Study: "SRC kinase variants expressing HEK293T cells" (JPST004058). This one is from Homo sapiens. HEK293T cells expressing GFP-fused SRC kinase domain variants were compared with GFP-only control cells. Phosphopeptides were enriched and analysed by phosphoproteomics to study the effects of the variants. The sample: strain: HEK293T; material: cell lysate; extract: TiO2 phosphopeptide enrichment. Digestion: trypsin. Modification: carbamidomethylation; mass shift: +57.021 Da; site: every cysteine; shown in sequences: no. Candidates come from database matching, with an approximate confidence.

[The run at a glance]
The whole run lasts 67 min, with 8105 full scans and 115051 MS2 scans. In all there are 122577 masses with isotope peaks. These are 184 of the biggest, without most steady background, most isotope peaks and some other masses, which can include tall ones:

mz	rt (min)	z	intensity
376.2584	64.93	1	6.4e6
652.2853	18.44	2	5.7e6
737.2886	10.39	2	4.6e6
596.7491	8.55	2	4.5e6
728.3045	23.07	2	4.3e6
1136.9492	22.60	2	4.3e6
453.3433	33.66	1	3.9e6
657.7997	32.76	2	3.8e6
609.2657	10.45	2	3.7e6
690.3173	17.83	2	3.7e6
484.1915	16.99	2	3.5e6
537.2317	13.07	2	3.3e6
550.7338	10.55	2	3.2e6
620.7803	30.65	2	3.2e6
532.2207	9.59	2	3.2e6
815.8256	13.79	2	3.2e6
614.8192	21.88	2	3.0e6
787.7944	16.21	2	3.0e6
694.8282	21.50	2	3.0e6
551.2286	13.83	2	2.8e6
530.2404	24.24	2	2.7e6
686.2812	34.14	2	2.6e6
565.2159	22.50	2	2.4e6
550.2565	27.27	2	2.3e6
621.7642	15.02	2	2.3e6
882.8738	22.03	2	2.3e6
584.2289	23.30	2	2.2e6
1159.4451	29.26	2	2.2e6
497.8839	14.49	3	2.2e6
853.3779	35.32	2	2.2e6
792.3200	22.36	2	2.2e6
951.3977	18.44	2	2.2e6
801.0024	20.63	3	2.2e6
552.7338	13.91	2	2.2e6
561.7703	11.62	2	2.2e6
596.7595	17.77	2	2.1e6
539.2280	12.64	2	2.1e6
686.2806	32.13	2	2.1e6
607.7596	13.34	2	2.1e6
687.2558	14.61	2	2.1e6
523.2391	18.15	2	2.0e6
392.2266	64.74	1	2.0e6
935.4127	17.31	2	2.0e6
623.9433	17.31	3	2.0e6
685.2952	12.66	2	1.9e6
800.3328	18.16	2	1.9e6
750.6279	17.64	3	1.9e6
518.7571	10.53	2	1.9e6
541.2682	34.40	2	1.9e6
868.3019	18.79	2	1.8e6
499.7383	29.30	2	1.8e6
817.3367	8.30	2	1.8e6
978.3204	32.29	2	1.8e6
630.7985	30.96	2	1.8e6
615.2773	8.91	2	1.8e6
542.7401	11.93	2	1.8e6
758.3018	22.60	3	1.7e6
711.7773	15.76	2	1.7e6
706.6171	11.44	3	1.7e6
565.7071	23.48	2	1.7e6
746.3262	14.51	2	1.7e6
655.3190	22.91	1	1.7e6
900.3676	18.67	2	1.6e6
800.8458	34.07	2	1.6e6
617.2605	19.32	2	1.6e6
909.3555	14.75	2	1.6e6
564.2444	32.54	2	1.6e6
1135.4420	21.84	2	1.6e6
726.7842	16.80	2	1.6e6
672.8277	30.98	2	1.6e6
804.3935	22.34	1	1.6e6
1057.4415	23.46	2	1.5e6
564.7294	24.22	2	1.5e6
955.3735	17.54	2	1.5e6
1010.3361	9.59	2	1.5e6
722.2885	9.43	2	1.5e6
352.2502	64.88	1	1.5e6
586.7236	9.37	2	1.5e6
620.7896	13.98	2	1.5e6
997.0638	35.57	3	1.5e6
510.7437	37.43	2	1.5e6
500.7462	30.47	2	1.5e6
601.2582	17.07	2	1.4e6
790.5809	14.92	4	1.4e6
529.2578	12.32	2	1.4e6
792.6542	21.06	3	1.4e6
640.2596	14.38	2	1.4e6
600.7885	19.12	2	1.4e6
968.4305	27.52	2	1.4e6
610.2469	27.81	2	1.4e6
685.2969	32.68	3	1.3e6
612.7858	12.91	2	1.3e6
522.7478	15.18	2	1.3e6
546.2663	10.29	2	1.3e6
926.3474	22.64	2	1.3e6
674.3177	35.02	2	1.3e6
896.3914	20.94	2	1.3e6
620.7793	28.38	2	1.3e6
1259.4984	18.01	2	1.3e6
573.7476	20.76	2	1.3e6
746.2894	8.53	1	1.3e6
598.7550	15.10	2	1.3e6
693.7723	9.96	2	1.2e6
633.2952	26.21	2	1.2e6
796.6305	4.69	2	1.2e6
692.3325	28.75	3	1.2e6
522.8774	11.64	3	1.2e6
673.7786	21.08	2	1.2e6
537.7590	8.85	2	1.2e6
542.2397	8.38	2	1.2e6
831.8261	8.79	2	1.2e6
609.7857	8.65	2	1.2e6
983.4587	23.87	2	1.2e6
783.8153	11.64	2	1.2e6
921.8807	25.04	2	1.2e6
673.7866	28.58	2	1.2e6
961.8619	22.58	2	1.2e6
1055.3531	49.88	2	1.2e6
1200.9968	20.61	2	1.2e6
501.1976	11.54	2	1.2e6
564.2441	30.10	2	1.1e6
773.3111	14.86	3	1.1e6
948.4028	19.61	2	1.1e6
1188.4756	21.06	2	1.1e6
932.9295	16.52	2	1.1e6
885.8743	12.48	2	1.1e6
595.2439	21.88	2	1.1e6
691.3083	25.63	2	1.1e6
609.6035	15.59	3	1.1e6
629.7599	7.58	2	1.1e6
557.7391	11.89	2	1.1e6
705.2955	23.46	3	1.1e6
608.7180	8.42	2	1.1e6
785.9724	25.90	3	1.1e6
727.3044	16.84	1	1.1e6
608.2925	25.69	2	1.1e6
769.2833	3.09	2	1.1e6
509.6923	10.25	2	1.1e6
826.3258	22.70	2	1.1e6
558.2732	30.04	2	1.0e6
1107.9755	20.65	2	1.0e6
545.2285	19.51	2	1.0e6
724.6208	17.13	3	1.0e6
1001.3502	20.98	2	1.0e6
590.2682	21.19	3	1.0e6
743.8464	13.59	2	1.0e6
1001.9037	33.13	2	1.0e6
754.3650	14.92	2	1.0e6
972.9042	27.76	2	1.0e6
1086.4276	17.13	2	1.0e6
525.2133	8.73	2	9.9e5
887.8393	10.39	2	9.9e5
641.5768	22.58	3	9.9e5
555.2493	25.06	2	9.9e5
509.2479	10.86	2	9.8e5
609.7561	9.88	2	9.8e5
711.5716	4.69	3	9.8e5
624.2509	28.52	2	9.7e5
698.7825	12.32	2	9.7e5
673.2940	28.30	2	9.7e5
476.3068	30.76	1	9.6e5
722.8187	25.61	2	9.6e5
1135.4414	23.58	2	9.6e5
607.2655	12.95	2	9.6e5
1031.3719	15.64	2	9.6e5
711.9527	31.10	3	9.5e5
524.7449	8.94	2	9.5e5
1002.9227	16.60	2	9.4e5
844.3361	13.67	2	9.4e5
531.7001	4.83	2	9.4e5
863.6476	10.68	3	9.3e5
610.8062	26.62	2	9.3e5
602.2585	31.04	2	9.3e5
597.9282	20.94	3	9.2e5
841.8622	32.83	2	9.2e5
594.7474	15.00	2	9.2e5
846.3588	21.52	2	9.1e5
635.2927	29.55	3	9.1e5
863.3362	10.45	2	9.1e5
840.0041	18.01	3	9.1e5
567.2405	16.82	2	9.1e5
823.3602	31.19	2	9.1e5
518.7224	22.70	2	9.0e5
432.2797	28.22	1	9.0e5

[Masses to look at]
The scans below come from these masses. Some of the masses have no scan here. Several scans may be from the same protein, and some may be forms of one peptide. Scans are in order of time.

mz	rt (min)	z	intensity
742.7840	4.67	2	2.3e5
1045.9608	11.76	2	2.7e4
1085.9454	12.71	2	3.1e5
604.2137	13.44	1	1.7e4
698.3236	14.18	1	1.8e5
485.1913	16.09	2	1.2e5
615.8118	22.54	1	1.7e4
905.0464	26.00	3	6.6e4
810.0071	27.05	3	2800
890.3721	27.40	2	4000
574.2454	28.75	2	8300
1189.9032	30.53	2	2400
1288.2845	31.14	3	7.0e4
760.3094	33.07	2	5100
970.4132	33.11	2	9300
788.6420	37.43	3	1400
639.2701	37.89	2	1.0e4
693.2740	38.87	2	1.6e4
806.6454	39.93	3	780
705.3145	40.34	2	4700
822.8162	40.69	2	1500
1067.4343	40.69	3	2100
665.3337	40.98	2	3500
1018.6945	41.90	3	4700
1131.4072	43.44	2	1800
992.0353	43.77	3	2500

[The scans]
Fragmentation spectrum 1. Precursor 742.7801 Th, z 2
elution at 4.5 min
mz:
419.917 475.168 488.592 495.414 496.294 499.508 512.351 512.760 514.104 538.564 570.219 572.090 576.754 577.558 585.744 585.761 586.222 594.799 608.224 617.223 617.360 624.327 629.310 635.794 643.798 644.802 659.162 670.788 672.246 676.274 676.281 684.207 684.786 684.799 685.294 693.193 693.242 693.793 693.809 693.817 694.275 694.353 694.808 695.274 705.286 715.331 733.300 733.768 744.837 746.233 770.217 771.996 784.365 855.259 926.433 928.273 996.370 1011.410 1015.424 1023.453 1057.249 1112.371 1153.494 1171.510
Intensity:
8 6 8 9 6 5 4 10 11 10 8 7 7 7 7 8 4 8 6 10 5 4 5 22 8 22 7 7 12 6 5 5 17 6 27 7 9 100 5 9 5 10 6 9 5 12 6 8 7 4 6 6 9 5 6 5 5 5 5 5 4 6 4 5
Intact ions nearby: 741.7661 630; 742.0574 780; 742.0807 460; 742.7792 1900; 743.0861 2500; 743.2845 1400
Annotation: 475.168 = b4; 570.219 = y9++; 585.761 = y10-H3PO4++; 617.360 = y6-H3PO4; 672.246 = b6-H3PO4; 693.793 = parent-H3PO4++; 715.331 = y6; 733.768 = parent-H2O++; 770.217 = b6; 784.365 = y7-H3PO4; 1112.371 = b10-H3PO4
Best hit: SEEEQS(ph)SSS(ph)VKK - about even, 40%; alternatively SEEEQS(ph)SS(ph)SVKK - less likely, 35%; alternatively SEEEQS(ph)S(ph)SSVKK - less likely, 25%
From: Heterogeneous nuclear ribonucleoproteins C1/C2 (HNRNPC, P07910)

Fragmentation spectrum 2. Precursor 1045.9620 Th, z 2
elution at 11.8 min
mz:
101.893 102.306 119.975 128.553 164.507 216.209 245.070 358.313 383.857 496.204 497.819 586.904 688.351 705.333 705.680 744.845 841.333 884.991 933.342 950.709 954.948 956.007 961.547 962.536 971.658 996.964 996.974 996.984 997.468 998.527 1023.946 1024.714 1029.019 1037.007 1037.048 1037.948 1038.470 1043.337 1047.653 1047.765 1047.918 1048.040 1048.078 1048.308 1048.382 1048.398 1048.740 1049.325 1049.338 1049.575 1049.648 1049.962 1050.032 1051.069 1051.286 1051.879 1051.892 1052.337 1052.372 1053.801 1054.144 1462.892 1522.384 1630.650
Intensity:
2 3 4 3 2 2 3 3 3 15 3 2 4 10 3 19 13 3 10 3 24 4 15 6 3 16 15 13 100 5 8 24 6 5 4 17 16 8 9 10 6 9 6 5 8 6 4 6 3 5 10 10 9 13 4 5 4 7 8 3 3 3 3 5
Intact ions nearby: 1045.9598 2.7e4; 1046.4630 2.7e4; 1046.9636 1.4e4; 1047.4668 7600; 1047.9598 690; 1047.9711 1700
Annotation: 705.333 = y6; 744.845 = y13++; 933.342 = b9-H3PO4; 961.547 = y8; 996.974 = parent-H3PO4++; 1630.650 = b14
Best hit: SEEEQSSSS(ph)VKKDETNVK - less likely, 20%; alternatively S(ph)EEEQSSSSVKKDETNVK - less likely, 20%; alternatively SEEEQSSS(ph)SVKKDETNVK - less likely, 20%; alternatively SEEEQSS(ph)SSVKKDETNVK - less likely, 15%
From: Heterogeneous nuclear ribonucleoproteins C1/C2 (HNRNPC, P07910), if the peptide is right

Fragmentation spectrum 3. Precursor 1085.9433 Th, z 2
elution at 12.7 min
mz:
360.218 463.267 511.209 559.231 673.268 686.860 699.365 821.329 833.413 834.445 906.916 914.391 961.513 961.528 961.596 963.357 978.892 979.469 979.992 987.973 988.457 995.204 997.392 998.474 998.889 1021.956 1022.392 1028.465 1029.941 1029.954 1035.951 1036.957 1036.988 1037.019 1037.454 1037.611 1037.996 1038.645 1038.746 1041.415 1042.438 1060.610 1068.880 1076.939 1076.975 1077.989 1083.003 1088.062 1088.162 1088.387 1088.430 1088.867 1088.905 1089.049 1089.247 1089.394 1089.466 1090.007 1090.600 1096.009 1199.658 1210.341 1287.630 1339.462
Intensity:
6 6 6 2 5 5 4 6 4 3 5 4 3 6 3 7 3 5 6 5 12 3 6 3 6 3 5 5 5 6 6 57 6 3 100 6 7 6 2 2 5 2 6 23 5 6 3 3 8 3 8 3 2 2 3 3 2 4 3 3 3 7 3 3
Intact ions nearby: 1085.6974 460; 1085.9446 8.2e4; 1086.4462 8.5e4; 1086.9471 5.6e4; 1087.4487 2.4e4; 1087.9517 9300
Annotation: 360.218 = y3; 961.528 = y8; 963.357 = b16++; 1036.957 = parent-H3PO4++; 1037.454 = parent-H3PO4++ iso1; 1060.610 = y9; 1076.939 = parent-H2O++; 1210.341 = b10
Best hit: S(ph)EEEQSSSS(ph)VKKDETNVK - less likely, 10%; alternatively S(ph)EEEQSSS(ph)SVKKDETNVK - less likely, 10%; alternatively S(ph)EEEQSS(ph)SSVKKDETNVK - less likely, 10%; alternatively S(ph)EEEQS(ph)SSSVKKDETNVK - less likely, 5%
From: Heterogeneous nuclear ribonucleoproteins C1/C2 (HNRNPC, P07910), if the peptide is right

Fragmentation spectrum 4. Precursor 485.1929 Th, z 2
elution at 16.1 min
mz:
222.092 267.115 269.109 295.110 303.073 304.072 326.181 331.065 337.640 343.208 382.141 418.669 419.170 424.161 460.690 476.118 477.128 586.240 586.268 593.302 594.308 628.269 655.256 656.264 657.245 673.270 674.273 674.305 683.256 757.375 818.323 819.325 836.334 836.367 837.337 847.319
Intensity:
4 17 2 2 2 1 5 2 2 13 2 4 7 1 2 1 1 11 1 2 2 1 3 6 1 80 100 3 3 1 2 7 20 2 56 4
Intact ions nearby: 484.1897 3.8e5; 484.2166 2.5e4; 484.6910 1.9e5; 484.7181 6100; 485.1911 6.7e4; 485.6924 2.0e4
Annotation: 267.115 = a2; 295.110 = b2; 326.181 = y3-NH3; 343.208 = y3; 382.141 = b3; 418.669 = y6++; 419.170 = y6++ iso1; 586.240 = y4; 655.256 = y5-H2O; 656.264 = y5-H2O iso1; 673.270 = y5; 674.273 = y5 iso1; 818.323 = y6-H2O; 819.325 = y6-H2O iso1; 836.334 = y6; 837.337 = y6 iso1
Best hit: MYSY(ph)PAR isolated at M+2 - more likely than not, 80%
From: Heterogeneous nuclear ribonucleoproteins C1/C2 (HNRNPC, P07910), if the peptide is right

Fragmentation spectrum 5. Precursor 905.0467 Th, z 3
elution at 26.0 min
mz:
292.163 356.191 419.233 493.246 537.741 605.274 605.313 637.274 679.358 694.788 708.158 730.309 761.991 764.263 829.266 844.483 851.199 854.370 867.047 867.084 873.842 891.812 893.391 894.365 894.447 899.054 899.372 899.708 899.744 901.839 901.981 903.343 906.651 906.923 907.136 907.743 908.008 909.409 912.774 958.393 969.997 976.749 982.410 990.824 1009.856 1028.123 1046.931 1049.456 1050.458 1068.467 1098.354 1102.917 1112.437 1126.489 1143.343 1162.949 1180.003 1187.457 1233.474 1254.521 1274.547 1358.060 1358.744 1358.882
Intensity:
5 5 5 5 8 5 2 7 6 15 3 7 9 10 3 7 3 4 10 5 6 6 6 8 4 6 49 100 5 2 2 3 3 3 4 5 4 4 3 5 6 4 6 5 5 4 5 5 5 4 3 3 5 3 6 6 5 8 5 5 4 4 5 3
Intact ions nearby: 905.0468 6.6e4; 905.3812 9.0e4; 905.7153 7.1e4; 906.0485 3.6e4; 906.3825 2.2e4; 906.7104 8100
Annotation: 356.191 = b3; 493.246 = b4; 605.274 = b5-NH3; 637.274 = y11++; 694.788 = y12++; 730.309 = y13++; 899.054 = parent-H2O+++; 899.372 = parent-NH3+++; 899.708 = parent-NH3+++ iso1; 1009.856 = b18-NH3++; 1049.456 = y9; 1050.458 = b9-H2O; 1068.467 = b9; 1102.917 = b20-NH3++; 1187.457 = b22-H2O++; 1254.521 = b11
Best hit: QVQHEESTEGEADHSGY(ph)AGELGFR - highly likely, 85%
From: Ubiquitin recognition factor in ER-associated degradation protein 1 (UFD1, Q92890)

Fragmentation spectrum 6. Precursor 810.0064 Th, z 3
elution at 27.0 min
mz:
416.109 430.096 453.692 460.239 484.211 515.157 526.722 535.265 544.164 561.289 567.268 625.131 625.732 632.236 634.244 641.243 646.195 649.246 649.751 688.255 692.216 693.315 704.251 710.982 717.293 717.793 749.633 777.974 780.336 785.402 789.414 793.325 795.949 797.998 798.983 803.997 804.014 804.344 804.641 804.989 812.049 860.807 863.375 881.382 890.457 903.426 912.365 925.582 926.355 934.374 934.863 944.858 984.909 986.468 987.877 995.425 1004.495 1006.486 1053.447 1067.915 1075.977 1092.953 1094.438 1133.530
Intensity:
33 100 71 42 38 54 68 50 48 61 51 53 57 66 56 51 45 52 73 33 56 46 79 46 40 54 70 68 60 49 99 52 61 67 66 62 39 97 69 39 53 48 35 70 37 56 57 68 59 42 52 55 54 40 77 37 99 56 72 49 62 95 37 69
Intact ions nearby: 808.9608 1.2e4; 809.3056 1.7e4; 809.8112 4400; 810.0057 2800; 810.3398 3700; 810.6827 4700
Annotation: 460.239 = y4; 526.722 = b10++; 561.289 = y5; 567.268 = y10++; 704.251 = b12-NH3++; 717.293 = y12++; 717.793 = y12++ iso1; 780.336 = b7; 803.997 = parent-H2O+++; 863.375 = b8-H2O; 881.382 = b8; 934.374 = b16++; 986.468 = y9-H2O; 995.425 = b9; 1004.495 = y9; 1133.530 = y10
Best hit: PLHADMDTNGY(ph)ETDNLTTDPK - highly likely, 90%
From: Mesoderm induction early response protein 1 (MIER1, Q8N108)

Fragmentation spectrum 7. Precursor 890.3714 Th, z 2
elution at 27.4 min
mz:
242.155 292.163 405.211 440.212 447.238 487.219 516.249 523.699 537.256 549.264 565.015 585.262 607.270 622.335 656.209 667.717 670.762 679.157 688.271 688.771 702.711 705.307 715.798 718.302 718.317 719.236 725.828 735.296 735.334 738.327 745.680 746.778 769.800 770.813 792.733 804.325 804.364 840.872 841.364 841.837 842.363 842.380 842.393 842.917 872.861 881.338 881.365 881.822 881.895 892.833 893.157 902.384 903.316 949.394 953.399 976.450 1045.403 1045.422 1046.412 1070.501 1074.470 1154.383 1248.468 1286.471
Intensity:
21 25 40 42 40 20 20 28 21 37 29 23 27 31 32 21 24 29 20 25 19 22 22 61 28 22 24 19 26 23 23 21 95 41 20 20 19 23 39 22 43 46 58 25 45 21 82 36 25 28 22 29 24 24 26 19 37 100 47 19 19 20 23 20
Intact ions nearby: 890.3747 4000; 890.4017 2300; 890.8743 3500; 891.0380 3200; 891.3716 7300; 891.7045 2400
Annotation: 242.155 = b2; 405.211 = b3; 447.238 = y4; 516.249 = b4-NH3; 656.209 = int PSGNY(ph)G; 688.271 = y12++; 688.771 = y12++ iso1; 718.302 = b6-NH3; 735.334 = b6; 769.800 = y13++; 804.325 = y6; 881.365 = parent-H2O++; 902.384 = b8-NH3; 976.450 = b9; 1045.422 = y9
Best hit: QLYQSDPSGNY(ph)GGWK - about even, 45%
From: Proteasome subunit alpha type-4 (PSMA4, P25789), if the peptide is right

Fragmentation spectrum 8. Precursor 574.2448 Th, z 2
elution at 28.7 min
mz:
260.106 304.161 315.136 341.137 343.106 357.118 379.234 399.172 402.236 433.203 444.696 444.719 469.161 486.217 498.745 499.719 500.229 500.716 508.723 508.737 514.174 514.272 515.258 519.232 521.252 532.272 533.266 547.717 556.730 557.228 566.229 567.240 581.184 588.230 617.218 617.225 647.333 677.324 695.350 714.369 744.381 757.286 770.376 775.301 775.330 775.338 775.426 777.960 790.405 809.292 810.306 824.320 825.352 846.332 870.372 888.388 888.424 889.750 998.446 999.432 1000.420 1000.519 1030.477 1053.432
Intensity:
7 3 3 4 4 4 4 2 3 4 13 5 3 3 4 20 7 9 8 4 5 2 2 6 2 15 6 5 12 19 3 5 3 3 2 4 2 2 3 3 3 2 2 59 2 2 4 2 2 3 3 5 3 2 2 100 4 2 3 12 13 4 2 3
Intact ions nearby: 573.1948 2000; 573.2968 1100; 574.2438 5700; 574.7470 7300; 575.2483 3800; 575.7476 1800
Annotation: 260.106 = b2; 304.161 = y2; 343.106 = int Y(ph)V; 357.118 = int LY(ph); 433.203 = y3; 444.696 = y6++; 499.719 = y7-H2O++; 508.723 = y7++; 532.272 = y4; 757.286 = y5-H2O; 775.301 = y5; 870.372 = y6-H2O; 888.388 = y6
Best hit: MQLY(ph)VEER - almost certain, 99%
From: Mitotic spindle assembly checkpoint protein MAD2B (MAD2L2, Q9UI95)

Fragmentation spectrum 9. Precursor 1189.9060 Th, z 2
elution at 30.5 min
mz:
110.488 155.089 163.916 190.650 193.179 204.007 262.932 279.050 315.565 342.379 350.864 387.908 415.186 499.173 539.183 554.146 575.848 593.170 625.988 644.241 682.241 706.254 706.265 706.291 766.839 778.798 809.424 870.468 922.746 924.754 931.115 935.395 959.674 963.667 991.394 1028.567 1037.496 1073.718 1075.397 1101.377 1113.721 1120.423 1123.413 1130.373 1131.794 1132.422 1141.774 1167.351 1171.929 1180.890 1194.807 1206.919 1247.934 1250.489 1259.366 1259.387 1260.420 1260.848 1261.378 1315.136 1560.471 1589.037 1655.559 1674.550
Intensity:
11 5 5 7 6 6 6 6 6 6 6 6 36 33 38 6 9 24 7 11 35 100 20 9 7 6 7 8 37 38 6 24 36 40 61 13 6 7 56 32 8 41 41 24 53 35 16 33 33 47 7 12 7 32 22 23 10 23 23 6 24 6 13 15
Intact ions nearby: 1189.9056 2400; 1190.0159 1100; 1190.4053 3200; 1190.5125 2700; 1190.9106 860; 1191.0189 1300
Annotation: 415.186 = int EGDL; 593.170 = y5; 644.241 = b7-H2O; 706.254 = y6; 991.394 = y9; 1120.423 = y10; 1180.890 = parent-H2O++; 1259.387 = b12; 1560.471 = b15; 1655.559 = b16-H2O
Best hit: MESEGGADDS(ph)AEEGDLLDDDDN - about even, 50%; alternatively MES(ph)EGGADDSAEEGDLLDDDDN - less likely, 10%
From: Heterogeneous nuclear ribonucleoproteins C1/C2 (HNRNPC, P07910), if the peptide is right

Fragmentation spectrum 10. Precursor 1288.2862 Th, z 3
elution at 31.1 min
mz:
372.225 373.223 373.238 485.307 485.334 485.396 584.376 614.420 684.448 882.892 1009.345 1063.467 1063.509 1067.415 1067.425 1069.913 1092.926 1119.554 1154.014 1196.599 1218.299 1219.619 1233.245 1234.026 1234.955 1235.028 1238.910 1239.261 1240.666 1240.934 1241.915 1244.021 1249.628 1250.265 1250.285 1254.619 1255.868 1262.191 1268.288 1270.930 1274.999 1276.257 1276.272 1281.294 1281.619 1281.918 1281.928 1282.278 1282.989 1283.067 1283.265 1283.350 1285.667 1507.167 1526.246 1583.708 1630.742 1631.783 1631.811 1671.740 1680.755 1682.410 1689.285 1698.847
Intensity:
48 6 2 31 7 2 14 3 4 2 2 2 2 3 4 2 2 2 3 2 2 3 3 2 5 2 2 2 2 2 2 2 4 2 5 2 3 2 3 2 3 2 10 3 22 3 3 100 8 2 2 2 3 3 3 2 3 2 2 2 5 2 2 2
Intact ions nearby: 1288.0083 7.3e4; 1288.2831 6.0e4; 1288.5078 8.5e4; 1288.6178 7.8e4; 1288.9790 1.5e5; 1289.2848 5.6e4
Annotation: none made
Best hit: none found

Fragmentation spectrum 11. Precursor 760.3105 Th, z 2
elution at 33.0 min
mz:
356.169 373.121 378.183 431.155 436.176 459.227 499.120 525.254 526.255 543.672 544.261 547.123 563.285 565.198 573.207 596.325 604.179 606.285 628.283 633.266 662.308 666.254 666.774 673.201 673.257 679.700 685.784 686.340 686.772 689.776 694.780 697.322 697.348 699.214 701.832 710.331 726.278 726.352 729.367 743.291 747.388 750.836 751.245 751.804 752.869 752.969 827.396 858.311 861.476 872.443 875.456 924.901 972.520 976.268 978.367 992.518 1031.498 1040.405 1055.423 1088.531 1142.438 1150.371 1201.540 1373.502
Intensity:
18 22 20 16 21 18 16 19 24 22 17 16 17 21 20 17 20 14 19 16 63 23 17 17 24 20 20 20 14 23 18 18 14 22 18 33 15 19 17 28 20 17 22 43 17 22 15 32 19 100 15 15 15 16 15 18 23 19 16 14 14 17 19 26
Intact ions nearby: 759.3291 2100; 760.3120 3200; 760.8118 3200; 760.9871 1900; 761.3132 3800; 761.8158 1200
Annotation: 356.169 = int HFA; 378.183 = y3; 525.254 = y4; 547.123 = b4; 662.308 = y5; 685.784 = y11-H2O++; 694.780 = y11++; 751.804 = parent-NH3++; 858.311 = b7; 872.443 = y7; 1088.531 = y9; 1142.438 = b9; 1373.502 = b11
Best hit: MGY(ph)DTPLHFACK - almost certain, 99%
From: Ankyrin repeat and LEM domain-containing protein 2 (ANKLE2, Q86XL3)

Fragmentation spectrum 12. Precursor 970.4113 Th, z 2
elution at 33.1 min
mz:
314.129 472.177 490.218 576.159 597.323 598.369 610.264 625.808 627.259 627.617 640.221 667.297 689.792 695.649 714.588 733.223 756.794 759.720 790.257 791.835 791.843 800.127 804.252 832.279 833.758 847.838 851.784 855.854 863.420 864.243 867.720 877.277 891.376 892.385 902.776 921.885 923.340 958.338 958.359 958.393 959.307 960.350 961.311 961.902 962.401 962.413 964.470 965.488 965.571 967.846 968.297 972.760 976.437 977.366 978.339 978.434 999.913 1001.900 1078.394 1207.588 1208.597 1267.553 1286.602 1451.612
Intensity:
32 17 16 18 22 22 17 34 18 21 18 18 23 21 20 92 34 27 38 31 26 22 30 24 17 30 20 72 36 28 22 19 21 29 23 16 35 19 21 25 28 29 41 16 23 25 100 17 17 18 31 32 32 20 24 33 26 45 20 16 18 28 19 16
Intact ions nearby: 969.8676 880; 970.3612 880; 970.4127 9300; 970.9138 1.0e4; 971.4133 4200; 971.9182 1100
Annotation: 597.323 = y6; 733.223 = b6; 855.854 = y15++; 863.420 = y8; 877.277 = b8; 891.376 = y16++; 958.338 = b9-H2O; 961.902 = parent-NH3++; 962.401 = parent-NH3++ iso1; 964.470 = y9; 1207.588 = y12; 1208.597 = y12 iso1
Best hit: SAAEMY(ph)GSVTEHPSPSPL - highly likely, 85%
From: Heterogeneous nuclear ribonucleoproteins C1/C2 (HNRNPC, P07910)

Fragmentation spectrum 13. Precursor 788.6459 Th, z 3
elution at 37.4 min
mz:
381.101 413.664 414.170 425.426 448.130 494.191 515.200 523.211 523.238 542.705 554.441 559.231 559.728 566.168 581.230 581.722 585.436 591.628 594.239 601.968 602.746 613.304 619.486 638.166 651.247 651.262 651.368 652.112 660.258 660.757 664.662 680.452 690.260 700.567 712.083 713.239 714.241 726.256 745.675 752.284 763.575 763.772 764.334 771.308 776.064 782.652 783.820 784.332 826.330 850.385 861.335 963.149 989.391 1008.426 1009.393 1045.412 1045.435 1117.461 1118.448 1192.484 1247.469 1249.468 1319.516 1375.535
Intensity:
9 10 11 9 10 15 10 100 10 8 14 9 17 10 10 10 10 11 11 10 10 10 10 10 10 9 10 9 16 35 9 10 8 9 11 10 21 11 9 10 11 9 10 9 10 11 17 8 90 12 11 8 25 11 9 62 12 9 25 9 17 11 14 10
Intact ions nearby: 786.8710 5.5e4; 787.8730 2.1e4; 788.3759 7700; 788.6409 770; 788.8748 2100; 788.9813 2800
Annotation: 381.101 = b2; 413.664 = b6++; 448.130 = int Y(ph)GF; 494.191 = int YQSD; 523.211 = y9++; 559.231 = b8++; 594.239 = b9-NH3++; 602.746 = b9++; 651.247 = b10-H2O++; 660.258 = b10++; 690.260 = y5; 713.239 = b5; 782.652 = parent-H2O+++; 826.330 = b6; 861.335 = y7; 989.391 = b7; 1045.412 = y9; 1117.461 = b8; 1247.469 = y11; 1319.516 = b10; 1375.535 = y12
Best hit: HY(ph)GFQLYQSDPSGNY(ph)GGWK - almost certain, 98%
From: Proteasome subunit alpha type-4 (PSMA4, P25789)

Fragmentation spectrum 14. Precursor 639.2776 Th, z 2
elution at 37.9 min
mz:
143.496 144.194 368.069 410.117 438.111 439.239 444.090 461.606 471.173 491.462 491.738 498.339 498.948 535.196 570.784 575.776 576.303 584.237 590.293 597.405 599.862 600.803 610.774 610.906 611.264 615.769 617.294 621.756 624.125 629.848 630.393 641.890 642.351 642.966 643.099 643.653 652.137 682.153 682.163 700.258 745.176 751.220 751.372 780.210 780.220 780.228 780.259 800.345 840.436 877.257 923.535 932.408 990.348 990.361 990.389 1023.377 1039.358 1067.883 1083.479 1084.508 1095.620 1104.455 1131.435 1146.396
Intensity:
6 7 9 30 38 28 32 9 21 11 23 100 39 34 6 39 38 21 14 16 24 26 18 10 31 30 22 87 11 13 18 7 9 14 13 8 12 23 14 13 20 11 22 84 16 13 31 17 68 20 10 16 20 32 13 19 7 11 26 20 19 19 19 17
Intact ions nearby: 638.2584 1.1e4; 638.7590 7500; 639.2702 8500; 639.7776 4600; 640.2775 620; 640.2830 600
Annotation: 410.117 = a3; 438.111 = b3; 498.339 = y4; 590.293 = parent-H3PO4++; 597.405 = y5; 610.774 = y8++; 624.125 = int HY(ph)Y(ph); 780.220 = b5; 840.436 = y6; 877.257 = b6; 990.348 = b7; 1083.479 = y7
Best hit: GHY(ph)Y(ph)VPLLR - almost certain, 99%
From: Ankyrin repeat and LEM domain-containing protein 2 (ANKLE2, Q86XL3)

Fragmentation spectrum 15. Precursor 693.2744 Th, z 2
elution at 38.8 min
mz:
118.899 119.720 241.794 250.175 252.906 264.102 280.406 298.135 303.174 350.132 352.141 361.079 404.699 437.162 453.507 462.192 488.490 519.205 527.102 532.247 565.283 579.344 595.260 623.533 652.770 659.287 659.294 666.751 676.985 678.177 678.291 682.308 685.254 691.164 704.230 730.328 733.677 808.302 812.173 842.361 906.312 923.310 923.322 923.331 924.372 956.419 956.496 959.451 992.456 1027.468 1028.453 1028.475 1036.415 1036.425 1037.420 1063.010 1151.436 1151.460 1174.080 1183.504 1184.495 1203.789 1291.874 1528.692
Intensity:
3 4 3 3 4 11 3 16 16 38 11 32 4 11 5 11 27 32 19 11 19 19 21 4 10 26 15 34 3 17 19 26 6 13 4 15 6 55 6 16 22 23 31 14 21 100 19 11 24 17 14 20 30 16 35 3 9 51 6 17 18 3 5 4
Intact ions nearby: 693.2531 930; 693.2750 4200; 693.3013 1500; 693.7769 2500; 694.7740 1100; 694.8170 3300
Annotation: 303.174 = y2; 350.132 = b3; 565.283 = y4; 808.302 = y5; 906.312 = y6-NH3; 923.331 = y6; 1036.415 = y7; 1037.420 = y7 iso1; 1151.436 = y8
Best hit: SFDLDY(ph)DFQR - almost certain, 99%
From: Heterogeneous nuclear ribonucleoproteins C1/C2 (HNRNPC, P07910)

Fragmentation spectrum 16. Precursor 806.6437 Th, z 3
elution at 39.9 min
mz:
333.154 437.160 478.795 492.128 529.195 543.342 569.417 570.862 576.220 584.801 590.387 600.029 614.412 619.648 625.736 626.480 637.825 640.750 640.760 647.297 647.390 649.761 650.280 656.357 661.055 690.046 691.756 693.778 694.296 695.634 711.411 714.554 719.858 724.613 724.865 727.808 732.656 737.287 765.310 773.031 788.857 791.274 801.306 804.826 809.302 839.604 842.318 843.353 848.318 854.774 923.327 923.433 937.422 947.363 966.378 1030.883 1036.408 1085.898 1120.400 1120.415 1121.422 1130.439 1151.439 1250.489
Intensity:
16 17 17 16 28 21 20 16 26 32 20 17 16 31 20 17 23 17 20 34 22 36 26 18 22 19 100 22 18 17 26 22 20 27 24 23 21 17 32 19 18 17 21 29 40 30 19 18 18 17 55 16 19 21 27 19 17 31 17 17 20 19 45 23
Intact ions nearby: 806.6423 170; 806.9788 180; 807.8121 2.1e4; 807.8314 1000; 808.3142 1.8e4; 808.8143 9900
Relative to scan 15, this peptide measures about 1032.38 Da heavier. The peaks in common include that scan's y6, y7 and y8.
Annotation: 576.220 = y8++; 625.736 = b11-NH3++; 640.750 = y9-H2O++; 649.761 = y9++; 691.756 = b12++; 765.310 = y12++; 791.274 = y5-NH3; 923.327 = y6; 1036.408 = y7; 1120.415 = b10; 1121.422 = b10 iso1; 1151.439 = y8
Best hit: RSAAEMY(ph)GSSFDLDY(ph)DFQR - highly likely, 85%
From: a variant or close relative of Heterogeneous nuclear ribonucleoproteins C1/C2 (HNRNPC, P07910)

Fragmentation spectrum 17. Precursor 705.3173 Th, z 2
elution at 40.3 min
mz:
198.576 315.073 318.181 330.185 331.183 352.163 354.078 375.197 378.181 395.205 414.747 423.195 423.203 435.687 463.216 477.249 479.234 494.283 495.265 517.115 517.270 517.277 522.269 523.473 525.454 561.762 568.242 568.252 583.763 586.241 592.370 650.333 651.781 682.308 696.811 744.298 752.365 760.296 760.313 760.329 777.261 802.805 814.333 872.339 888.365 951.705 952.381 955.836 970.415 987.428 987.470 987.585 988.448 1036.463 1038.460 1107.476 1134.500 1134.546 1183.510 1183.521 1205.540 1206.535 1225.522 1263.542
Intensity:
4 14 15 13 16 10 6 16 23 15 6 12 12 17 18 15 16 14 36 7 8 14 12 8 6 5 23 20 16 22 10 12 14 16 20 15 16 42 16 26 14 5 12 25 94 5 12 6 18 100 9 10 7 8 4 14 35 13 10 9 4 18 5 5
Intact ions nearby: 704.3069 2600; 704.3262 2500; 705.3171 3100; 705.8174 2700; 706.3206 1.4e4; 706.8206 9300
Annotation: 318.181 = int AFV; 395.205 = a4; 423.203 = b4; 435.687 = y6-H2O++; 517.270 = y4; 522.269 = b5; 650.333 = b6; 696.811 = parent-NH3++; 760.296 = y5; 888.365 = y6; 970.415 = y7-NH3; 987.428 = y7; 1134.500 = y8; 1205.540 = y9
Best hit: GFAFVQY(ph)VNER - almost certain, 99%
From: Heterogeneous nuclear ribonucleoproteins C1/C2 (HNRNPC, P07910)

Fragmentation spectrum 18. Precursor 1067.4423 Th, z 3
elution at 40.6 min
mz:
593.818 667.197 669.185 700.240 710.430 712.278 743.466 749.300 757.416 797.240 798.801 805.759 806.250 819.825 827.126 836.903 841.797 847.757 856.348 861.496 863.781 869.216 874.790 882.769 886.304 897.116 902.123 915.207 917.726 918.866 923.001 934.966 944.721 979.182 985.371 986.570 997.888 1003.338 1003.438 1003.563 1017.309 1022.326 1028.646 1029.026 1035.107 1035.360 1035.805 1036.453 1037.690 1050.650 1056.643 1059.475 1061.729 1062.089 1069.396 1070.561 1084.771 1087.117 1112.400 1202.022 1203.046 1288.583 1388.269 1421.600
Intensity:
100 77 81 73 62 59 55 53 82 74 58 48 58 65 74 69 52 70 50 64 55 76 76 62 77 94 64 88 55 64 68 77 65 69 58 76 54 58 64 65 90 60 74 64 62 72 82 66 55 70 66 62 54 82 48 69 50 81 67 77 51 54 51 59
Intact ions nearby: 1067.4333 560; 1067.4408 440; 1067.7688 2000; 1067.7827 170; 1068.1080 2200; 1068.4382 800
Annotation: 593.818 = y10++; 669.185 = b6; 700.240 = b7-H3PO4; 743.466 = y6; 985.371 = b10-H3PO4; 1059.475 = y18++; 1202.022 = y21++
Best hit: ADDS(ph)AEEGDLLDDDDNEDRGDDQLELIK - about even, 60%
From: Heterogeneous nuclear ribonucleoproteins C1/C2 (HNRNPC, P07910), if the peptide is right

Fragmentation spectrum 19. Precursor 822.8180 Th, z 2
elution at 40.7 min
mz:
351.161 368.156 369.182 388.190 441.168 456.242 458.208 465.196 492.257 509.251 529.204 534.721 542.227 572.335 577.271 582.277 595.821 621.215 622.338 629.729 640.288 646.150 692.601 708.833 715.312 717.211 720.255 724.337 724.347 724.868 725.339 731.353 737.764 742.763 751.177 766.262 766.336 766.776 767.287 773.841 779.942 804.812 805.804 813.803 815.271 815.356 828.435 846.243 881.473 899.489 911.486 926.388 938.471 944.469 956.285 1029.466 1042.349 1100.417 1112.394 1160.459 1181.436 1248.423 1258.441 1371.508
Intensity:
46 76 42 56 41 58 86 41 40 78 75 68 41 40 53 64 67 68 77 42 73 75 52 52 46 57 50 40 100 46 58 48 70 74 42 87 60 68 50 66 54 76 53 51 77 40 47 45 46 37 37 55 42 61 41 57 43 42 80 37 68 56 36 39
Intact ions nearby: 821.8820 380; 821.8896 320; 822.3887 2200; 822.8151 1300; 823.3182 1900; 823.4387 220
Annotation: 369.182 = b4-H2O; 529.204 = b5-H2O; 577.271 = y4; 621.215 = y8-NH3++; 629.729 = y8++; 724.347 = y5; 737.764 = y10++; 766.262 = y11++; 773.841 = parent-H3PO4++; 813.803 = parent-H2O++; 1181.436 = b9; 1258.441 = y8
Best hit: LGSECMY(ph)FLECR - almost certain, 98%
From: E3 ubiquitin-protein ligase RNF14 (RNF14, Q9UBS8)

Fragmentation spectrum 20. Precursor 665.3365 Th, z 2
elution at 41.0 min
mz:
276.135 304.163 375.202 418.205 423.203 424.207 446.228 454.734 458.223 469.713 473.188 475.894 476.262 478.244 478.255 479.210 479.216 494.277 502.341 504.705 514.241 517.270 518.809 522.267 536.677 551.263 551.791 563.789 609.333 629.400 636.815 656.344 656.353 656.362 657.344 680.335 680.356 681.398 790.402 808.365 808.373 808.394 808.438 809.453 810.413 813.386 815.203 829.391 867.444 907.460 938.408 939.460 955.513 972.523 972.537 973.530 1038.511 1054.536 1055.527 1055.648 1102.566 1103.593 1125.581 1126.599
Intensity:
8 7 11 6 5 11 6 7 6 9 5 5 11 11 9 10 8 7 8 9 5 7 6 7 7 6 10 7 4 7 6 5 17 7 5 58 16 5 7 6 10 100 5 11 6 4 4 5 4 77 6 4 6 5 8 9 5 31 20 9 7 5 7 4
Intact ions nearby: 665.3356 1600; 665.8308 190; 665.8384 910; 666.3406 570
Against scan 17, the neutral mass is about 79.96 Da lighter. Recurring here: that scan's b4, b5 and y4. Shifted by that mass: scan 17's y5 to 680.335, y6 to 808.394, y7 to 907.460, y8 to 1054.536, y9 to 1125.581.
Annotation: 276.135 = b3; 304.163 = y2; 375.202 = int FVQ; 418.205 = y3; 423.203 = b4; 494.277 = a5; 517.270 = y4; 522.267 = b5; 636.815 = y10++; 680.335 = y5; 808.394 = y6; 813.386 = b7; 907.460 = y7; 1054.536 = y8; 1125.581 = y9
Best hit: GFAFVQYVNER - almost certain, 99%
From: Heterogeneous nuclear ribonucleoproteins C1/C2 (HNRNPC, P07910)

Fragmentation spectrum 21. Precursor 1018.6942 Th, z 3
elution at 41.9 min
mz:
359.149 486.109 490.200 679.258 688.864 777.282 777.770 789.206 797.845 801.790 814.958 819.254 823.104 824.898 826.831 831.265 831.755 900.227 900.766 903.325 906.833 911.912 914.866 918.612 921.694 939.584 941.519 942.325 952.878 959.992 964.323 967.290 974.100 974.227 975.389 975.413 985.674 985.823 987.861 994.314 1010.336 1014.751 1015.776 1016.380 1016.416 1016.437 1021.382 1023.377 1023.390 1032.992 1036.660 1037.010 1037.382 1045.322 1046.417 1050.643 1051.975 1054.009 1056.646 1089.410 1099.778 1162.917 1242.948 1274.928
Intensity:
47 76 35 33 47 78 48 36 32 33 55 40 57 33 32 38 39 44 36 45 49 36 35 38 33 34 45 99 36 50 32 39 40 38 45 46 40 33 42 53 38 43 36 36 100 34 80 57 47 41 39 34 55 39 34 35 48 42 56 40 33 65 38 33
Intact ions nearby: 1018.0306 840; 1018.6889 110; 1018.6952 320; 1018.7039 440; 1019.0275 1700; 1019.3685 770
Annotation: 359.149 = b4; 490.200 = b5; 679.258 = y9++; 942.325 = y20+++; 964.323 = b9; 1037.382 = y14-NH3++; 1089.410 = y15++
Best hit: SAAEMY(ph)GSSFDLDY(ph)DFQRDY(ph)YDR - less likely, 10%; alternatively SAAEMY(ph)GSSFDLDY(ph)DFQRDYY(ph)DR - less likely, 10%; alternatively SAAEMY(ph)GSSFDLDYDFQRDY(ph)Y(ph)DR - less likely, 5%
From: a variant or close relative of Heterogeneous nuclear ribonucleoproteins C1/C2 (HNRNPC, P07910), if the peptide is right

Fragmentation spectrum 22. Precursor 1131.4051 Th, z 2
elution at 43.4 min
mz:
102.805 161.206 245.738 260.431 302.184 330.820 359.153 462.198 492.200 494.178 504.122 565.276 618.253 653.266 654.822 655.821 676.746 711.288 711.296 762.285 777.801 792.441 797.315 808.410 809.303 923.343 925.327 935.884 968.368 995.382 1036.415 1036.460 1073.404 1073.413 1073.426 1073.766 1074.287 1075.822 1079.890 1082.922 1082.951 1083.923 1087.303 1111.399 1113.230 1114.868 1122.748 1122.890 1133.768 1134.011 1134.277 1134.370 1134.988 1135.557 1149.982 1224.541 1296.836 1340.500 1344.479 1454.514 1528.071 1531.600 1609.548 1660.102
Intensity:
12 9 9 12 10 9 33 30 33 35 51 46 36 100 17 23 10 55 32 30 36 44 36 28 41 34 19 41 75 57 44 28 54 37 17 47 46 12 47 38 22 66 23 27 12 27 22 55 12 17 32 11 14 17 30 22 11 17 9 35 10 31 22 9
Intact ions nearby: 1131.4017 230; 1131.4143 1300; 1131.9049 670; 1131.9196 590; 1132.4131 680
Annotation: 359.153 = b4; 565.276 = y4; 653.266 = b6; 797.315 = b8; 923.343 = y6; 1036.415 = y7; 1111.399 = b10; 1122.890 = parent-NH3++; 1454.514 = b13; 1609.548 = y12
Best hit: SAAEMYGSS(ph)FDLDY(ph)DFQR - about even, 50%; alternatively SAAEMYGS(ph)SFDLDY(ph)DFQR - less likely, 20%; alternatively SAAEMY(ph)GSSFDLDY(ph)DFQR - less likely, 20%
From: a variant or close relative of Heterogeneous nuclear ribonucleoproteins C1/C2 (HNRNPC, P07910)

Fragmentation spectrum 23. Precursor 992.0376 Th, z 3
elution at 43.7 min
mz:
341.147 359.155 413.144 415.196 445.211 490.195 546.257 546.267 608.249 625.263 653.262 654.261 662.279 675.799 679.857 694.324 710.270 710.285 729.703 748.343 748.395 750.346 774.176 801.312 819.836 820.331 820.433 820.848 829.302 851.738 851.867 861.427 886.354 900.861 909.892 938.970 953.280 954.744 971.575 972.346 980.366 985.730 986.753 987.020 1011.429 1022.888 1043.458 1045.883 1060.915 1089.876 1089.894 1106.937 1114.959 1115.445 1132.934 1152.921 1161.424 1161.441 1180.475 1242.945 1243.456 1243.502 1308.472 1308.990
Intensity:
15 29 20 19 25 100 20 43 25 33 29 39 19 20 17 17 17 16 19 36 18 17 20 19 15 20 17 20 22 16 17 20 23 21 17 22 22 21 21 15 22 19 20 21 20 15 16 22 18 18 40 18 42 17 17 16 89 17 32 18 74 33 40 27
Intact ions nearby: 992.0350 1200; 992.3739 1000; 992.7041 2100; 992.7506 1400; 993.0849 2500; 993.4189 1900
Annotation: 341.147 = b4-H2O; 359.155 = b4; 490.195 = b5; 625.263 = a6; 653.262 = b6; 710.285 = b7; 972.346 = y13++; 1045.883 = y14++; 1152.921 = y17-NH3++; 1161.424 = y17++; 1242.945 = y18++; 1308.472 = y19++
Best hit: SAAEMYGSSFDLDY(ph)DFQRDY(ph)YDR - less likely, 30%; alternatively SAAEMYGSSFDLDYDFQRDY(ph)Y(ph)DR - less likely, 30%; alternatively SAAEMYGSSFDLDY(ph)DFQRDYY(ph)DR - less likely, 25%
From: a variant or close relative of Heterogeneous nuclear ribonucleoproteins C1/C2 (HNRNPC, P07910)

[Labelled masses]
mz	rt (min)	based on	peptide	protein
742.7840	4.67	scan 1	SEEEQS(ph)SSS(ph)VKK (site uncertain)	HNRNPC
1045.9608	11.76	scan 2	SEEEQSSSS(ph)VKKDETNVK (only a guess)	HNRNPC, if the peptide is right
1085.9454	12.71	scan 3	S(ph)EEEQSSSS(ph)VKKDETNVK (only a guess)	HNRNPC, if the peptide is right
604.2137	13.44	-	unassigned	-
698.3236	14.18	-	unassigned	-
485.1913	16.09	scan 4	MYSY(ph)PAR isolated at M+2 (uncertain)	HNRNPC, if the peptide is right
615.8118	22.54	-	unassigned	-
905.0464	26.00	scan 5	QVQHEESTEGEADHSGY(ph)AGELGFR	UFD1
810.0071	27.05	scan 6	PLHADMDTNGY(ph)ETDNLTTDPK	MIER1
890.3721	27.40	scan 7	QLYQSDPSGNY(ph)GGWK (only a guess)	PSMA4, if the peptide is right
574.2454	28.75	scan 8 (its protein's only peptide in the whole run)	MQLY(ph)VEER	MAD2L2 (rests on one peptide)
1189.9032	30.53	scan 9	MESEGGADDS(ph)AEEGDLLDDDDN (only a guess)	HNRNPC, if the peptide is right
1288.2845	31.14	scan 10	unassigned	-
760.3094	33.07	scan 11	MGY(ph)DTPLHFACK	ANKLE2
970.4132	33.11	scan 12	SAAEMY(ph)GSVTEHPSPSPL	HNRNPC
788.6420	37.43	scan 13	HY(ph)GFQLYQSDPSGNY(ph)GGWK	PSMA4
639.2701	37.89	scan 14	GHY(ph)Y(ph)VPLLR	ANKLE2
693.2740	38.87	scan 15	SFDLDY(ph)DFQR	HNRNPC
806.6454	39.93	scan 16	RSAAEMY(ph)GSSFDLDY(ph)DFQR	a variant or close relative of HNRNPC
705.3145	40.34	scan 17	GFAFVQY(ph)VNER	HNRNPC
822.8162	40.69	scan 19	LGSECMY(ph)FLECR	RNF14
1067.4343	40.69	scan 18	ADDS(ph)AEEGDLLDDDDNEDRGDDQLELIK (uncertain)	HNRNPC, if the peptide is right
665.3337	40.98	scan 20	GFAFVQYVNER	HNRNPC
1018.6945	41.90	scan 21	SAAEMY(ph)GSSFDLDY(ph)DFQRDY(ph)YDR (only a guess)	a variant or close relative of HNRNPC, if the peptide is right
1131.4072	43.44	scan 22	SAAEMYGSS(ph)FDLDY(ph)DFQR (site uncertain)	a variant or close relative of HNRNPC
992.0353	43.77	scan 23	SAAEMYGSSFDLDY(ph)DFQRDY(ph)YDR (site uncertain)	a variant or close relative of HNRNPC

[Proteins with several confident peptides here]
- Scans 1, 12, 15, 16, 17, 20, 22 and 23: 7 peptides of Heterogeneous nuclear ribonucleoproteins C1/C2 (HNRNPC, P07910) or of its close relatives. Scans 2, 3, 4, 9, 18 and 21 may belong here too.
- Scans 11 and 14: 2 peptides of Ankyrin repeat and LEM domain-containing protein 2 (ANKLE2, Q86XL3). These scans cover residues 410-421 and 474-482 of its 938 residues.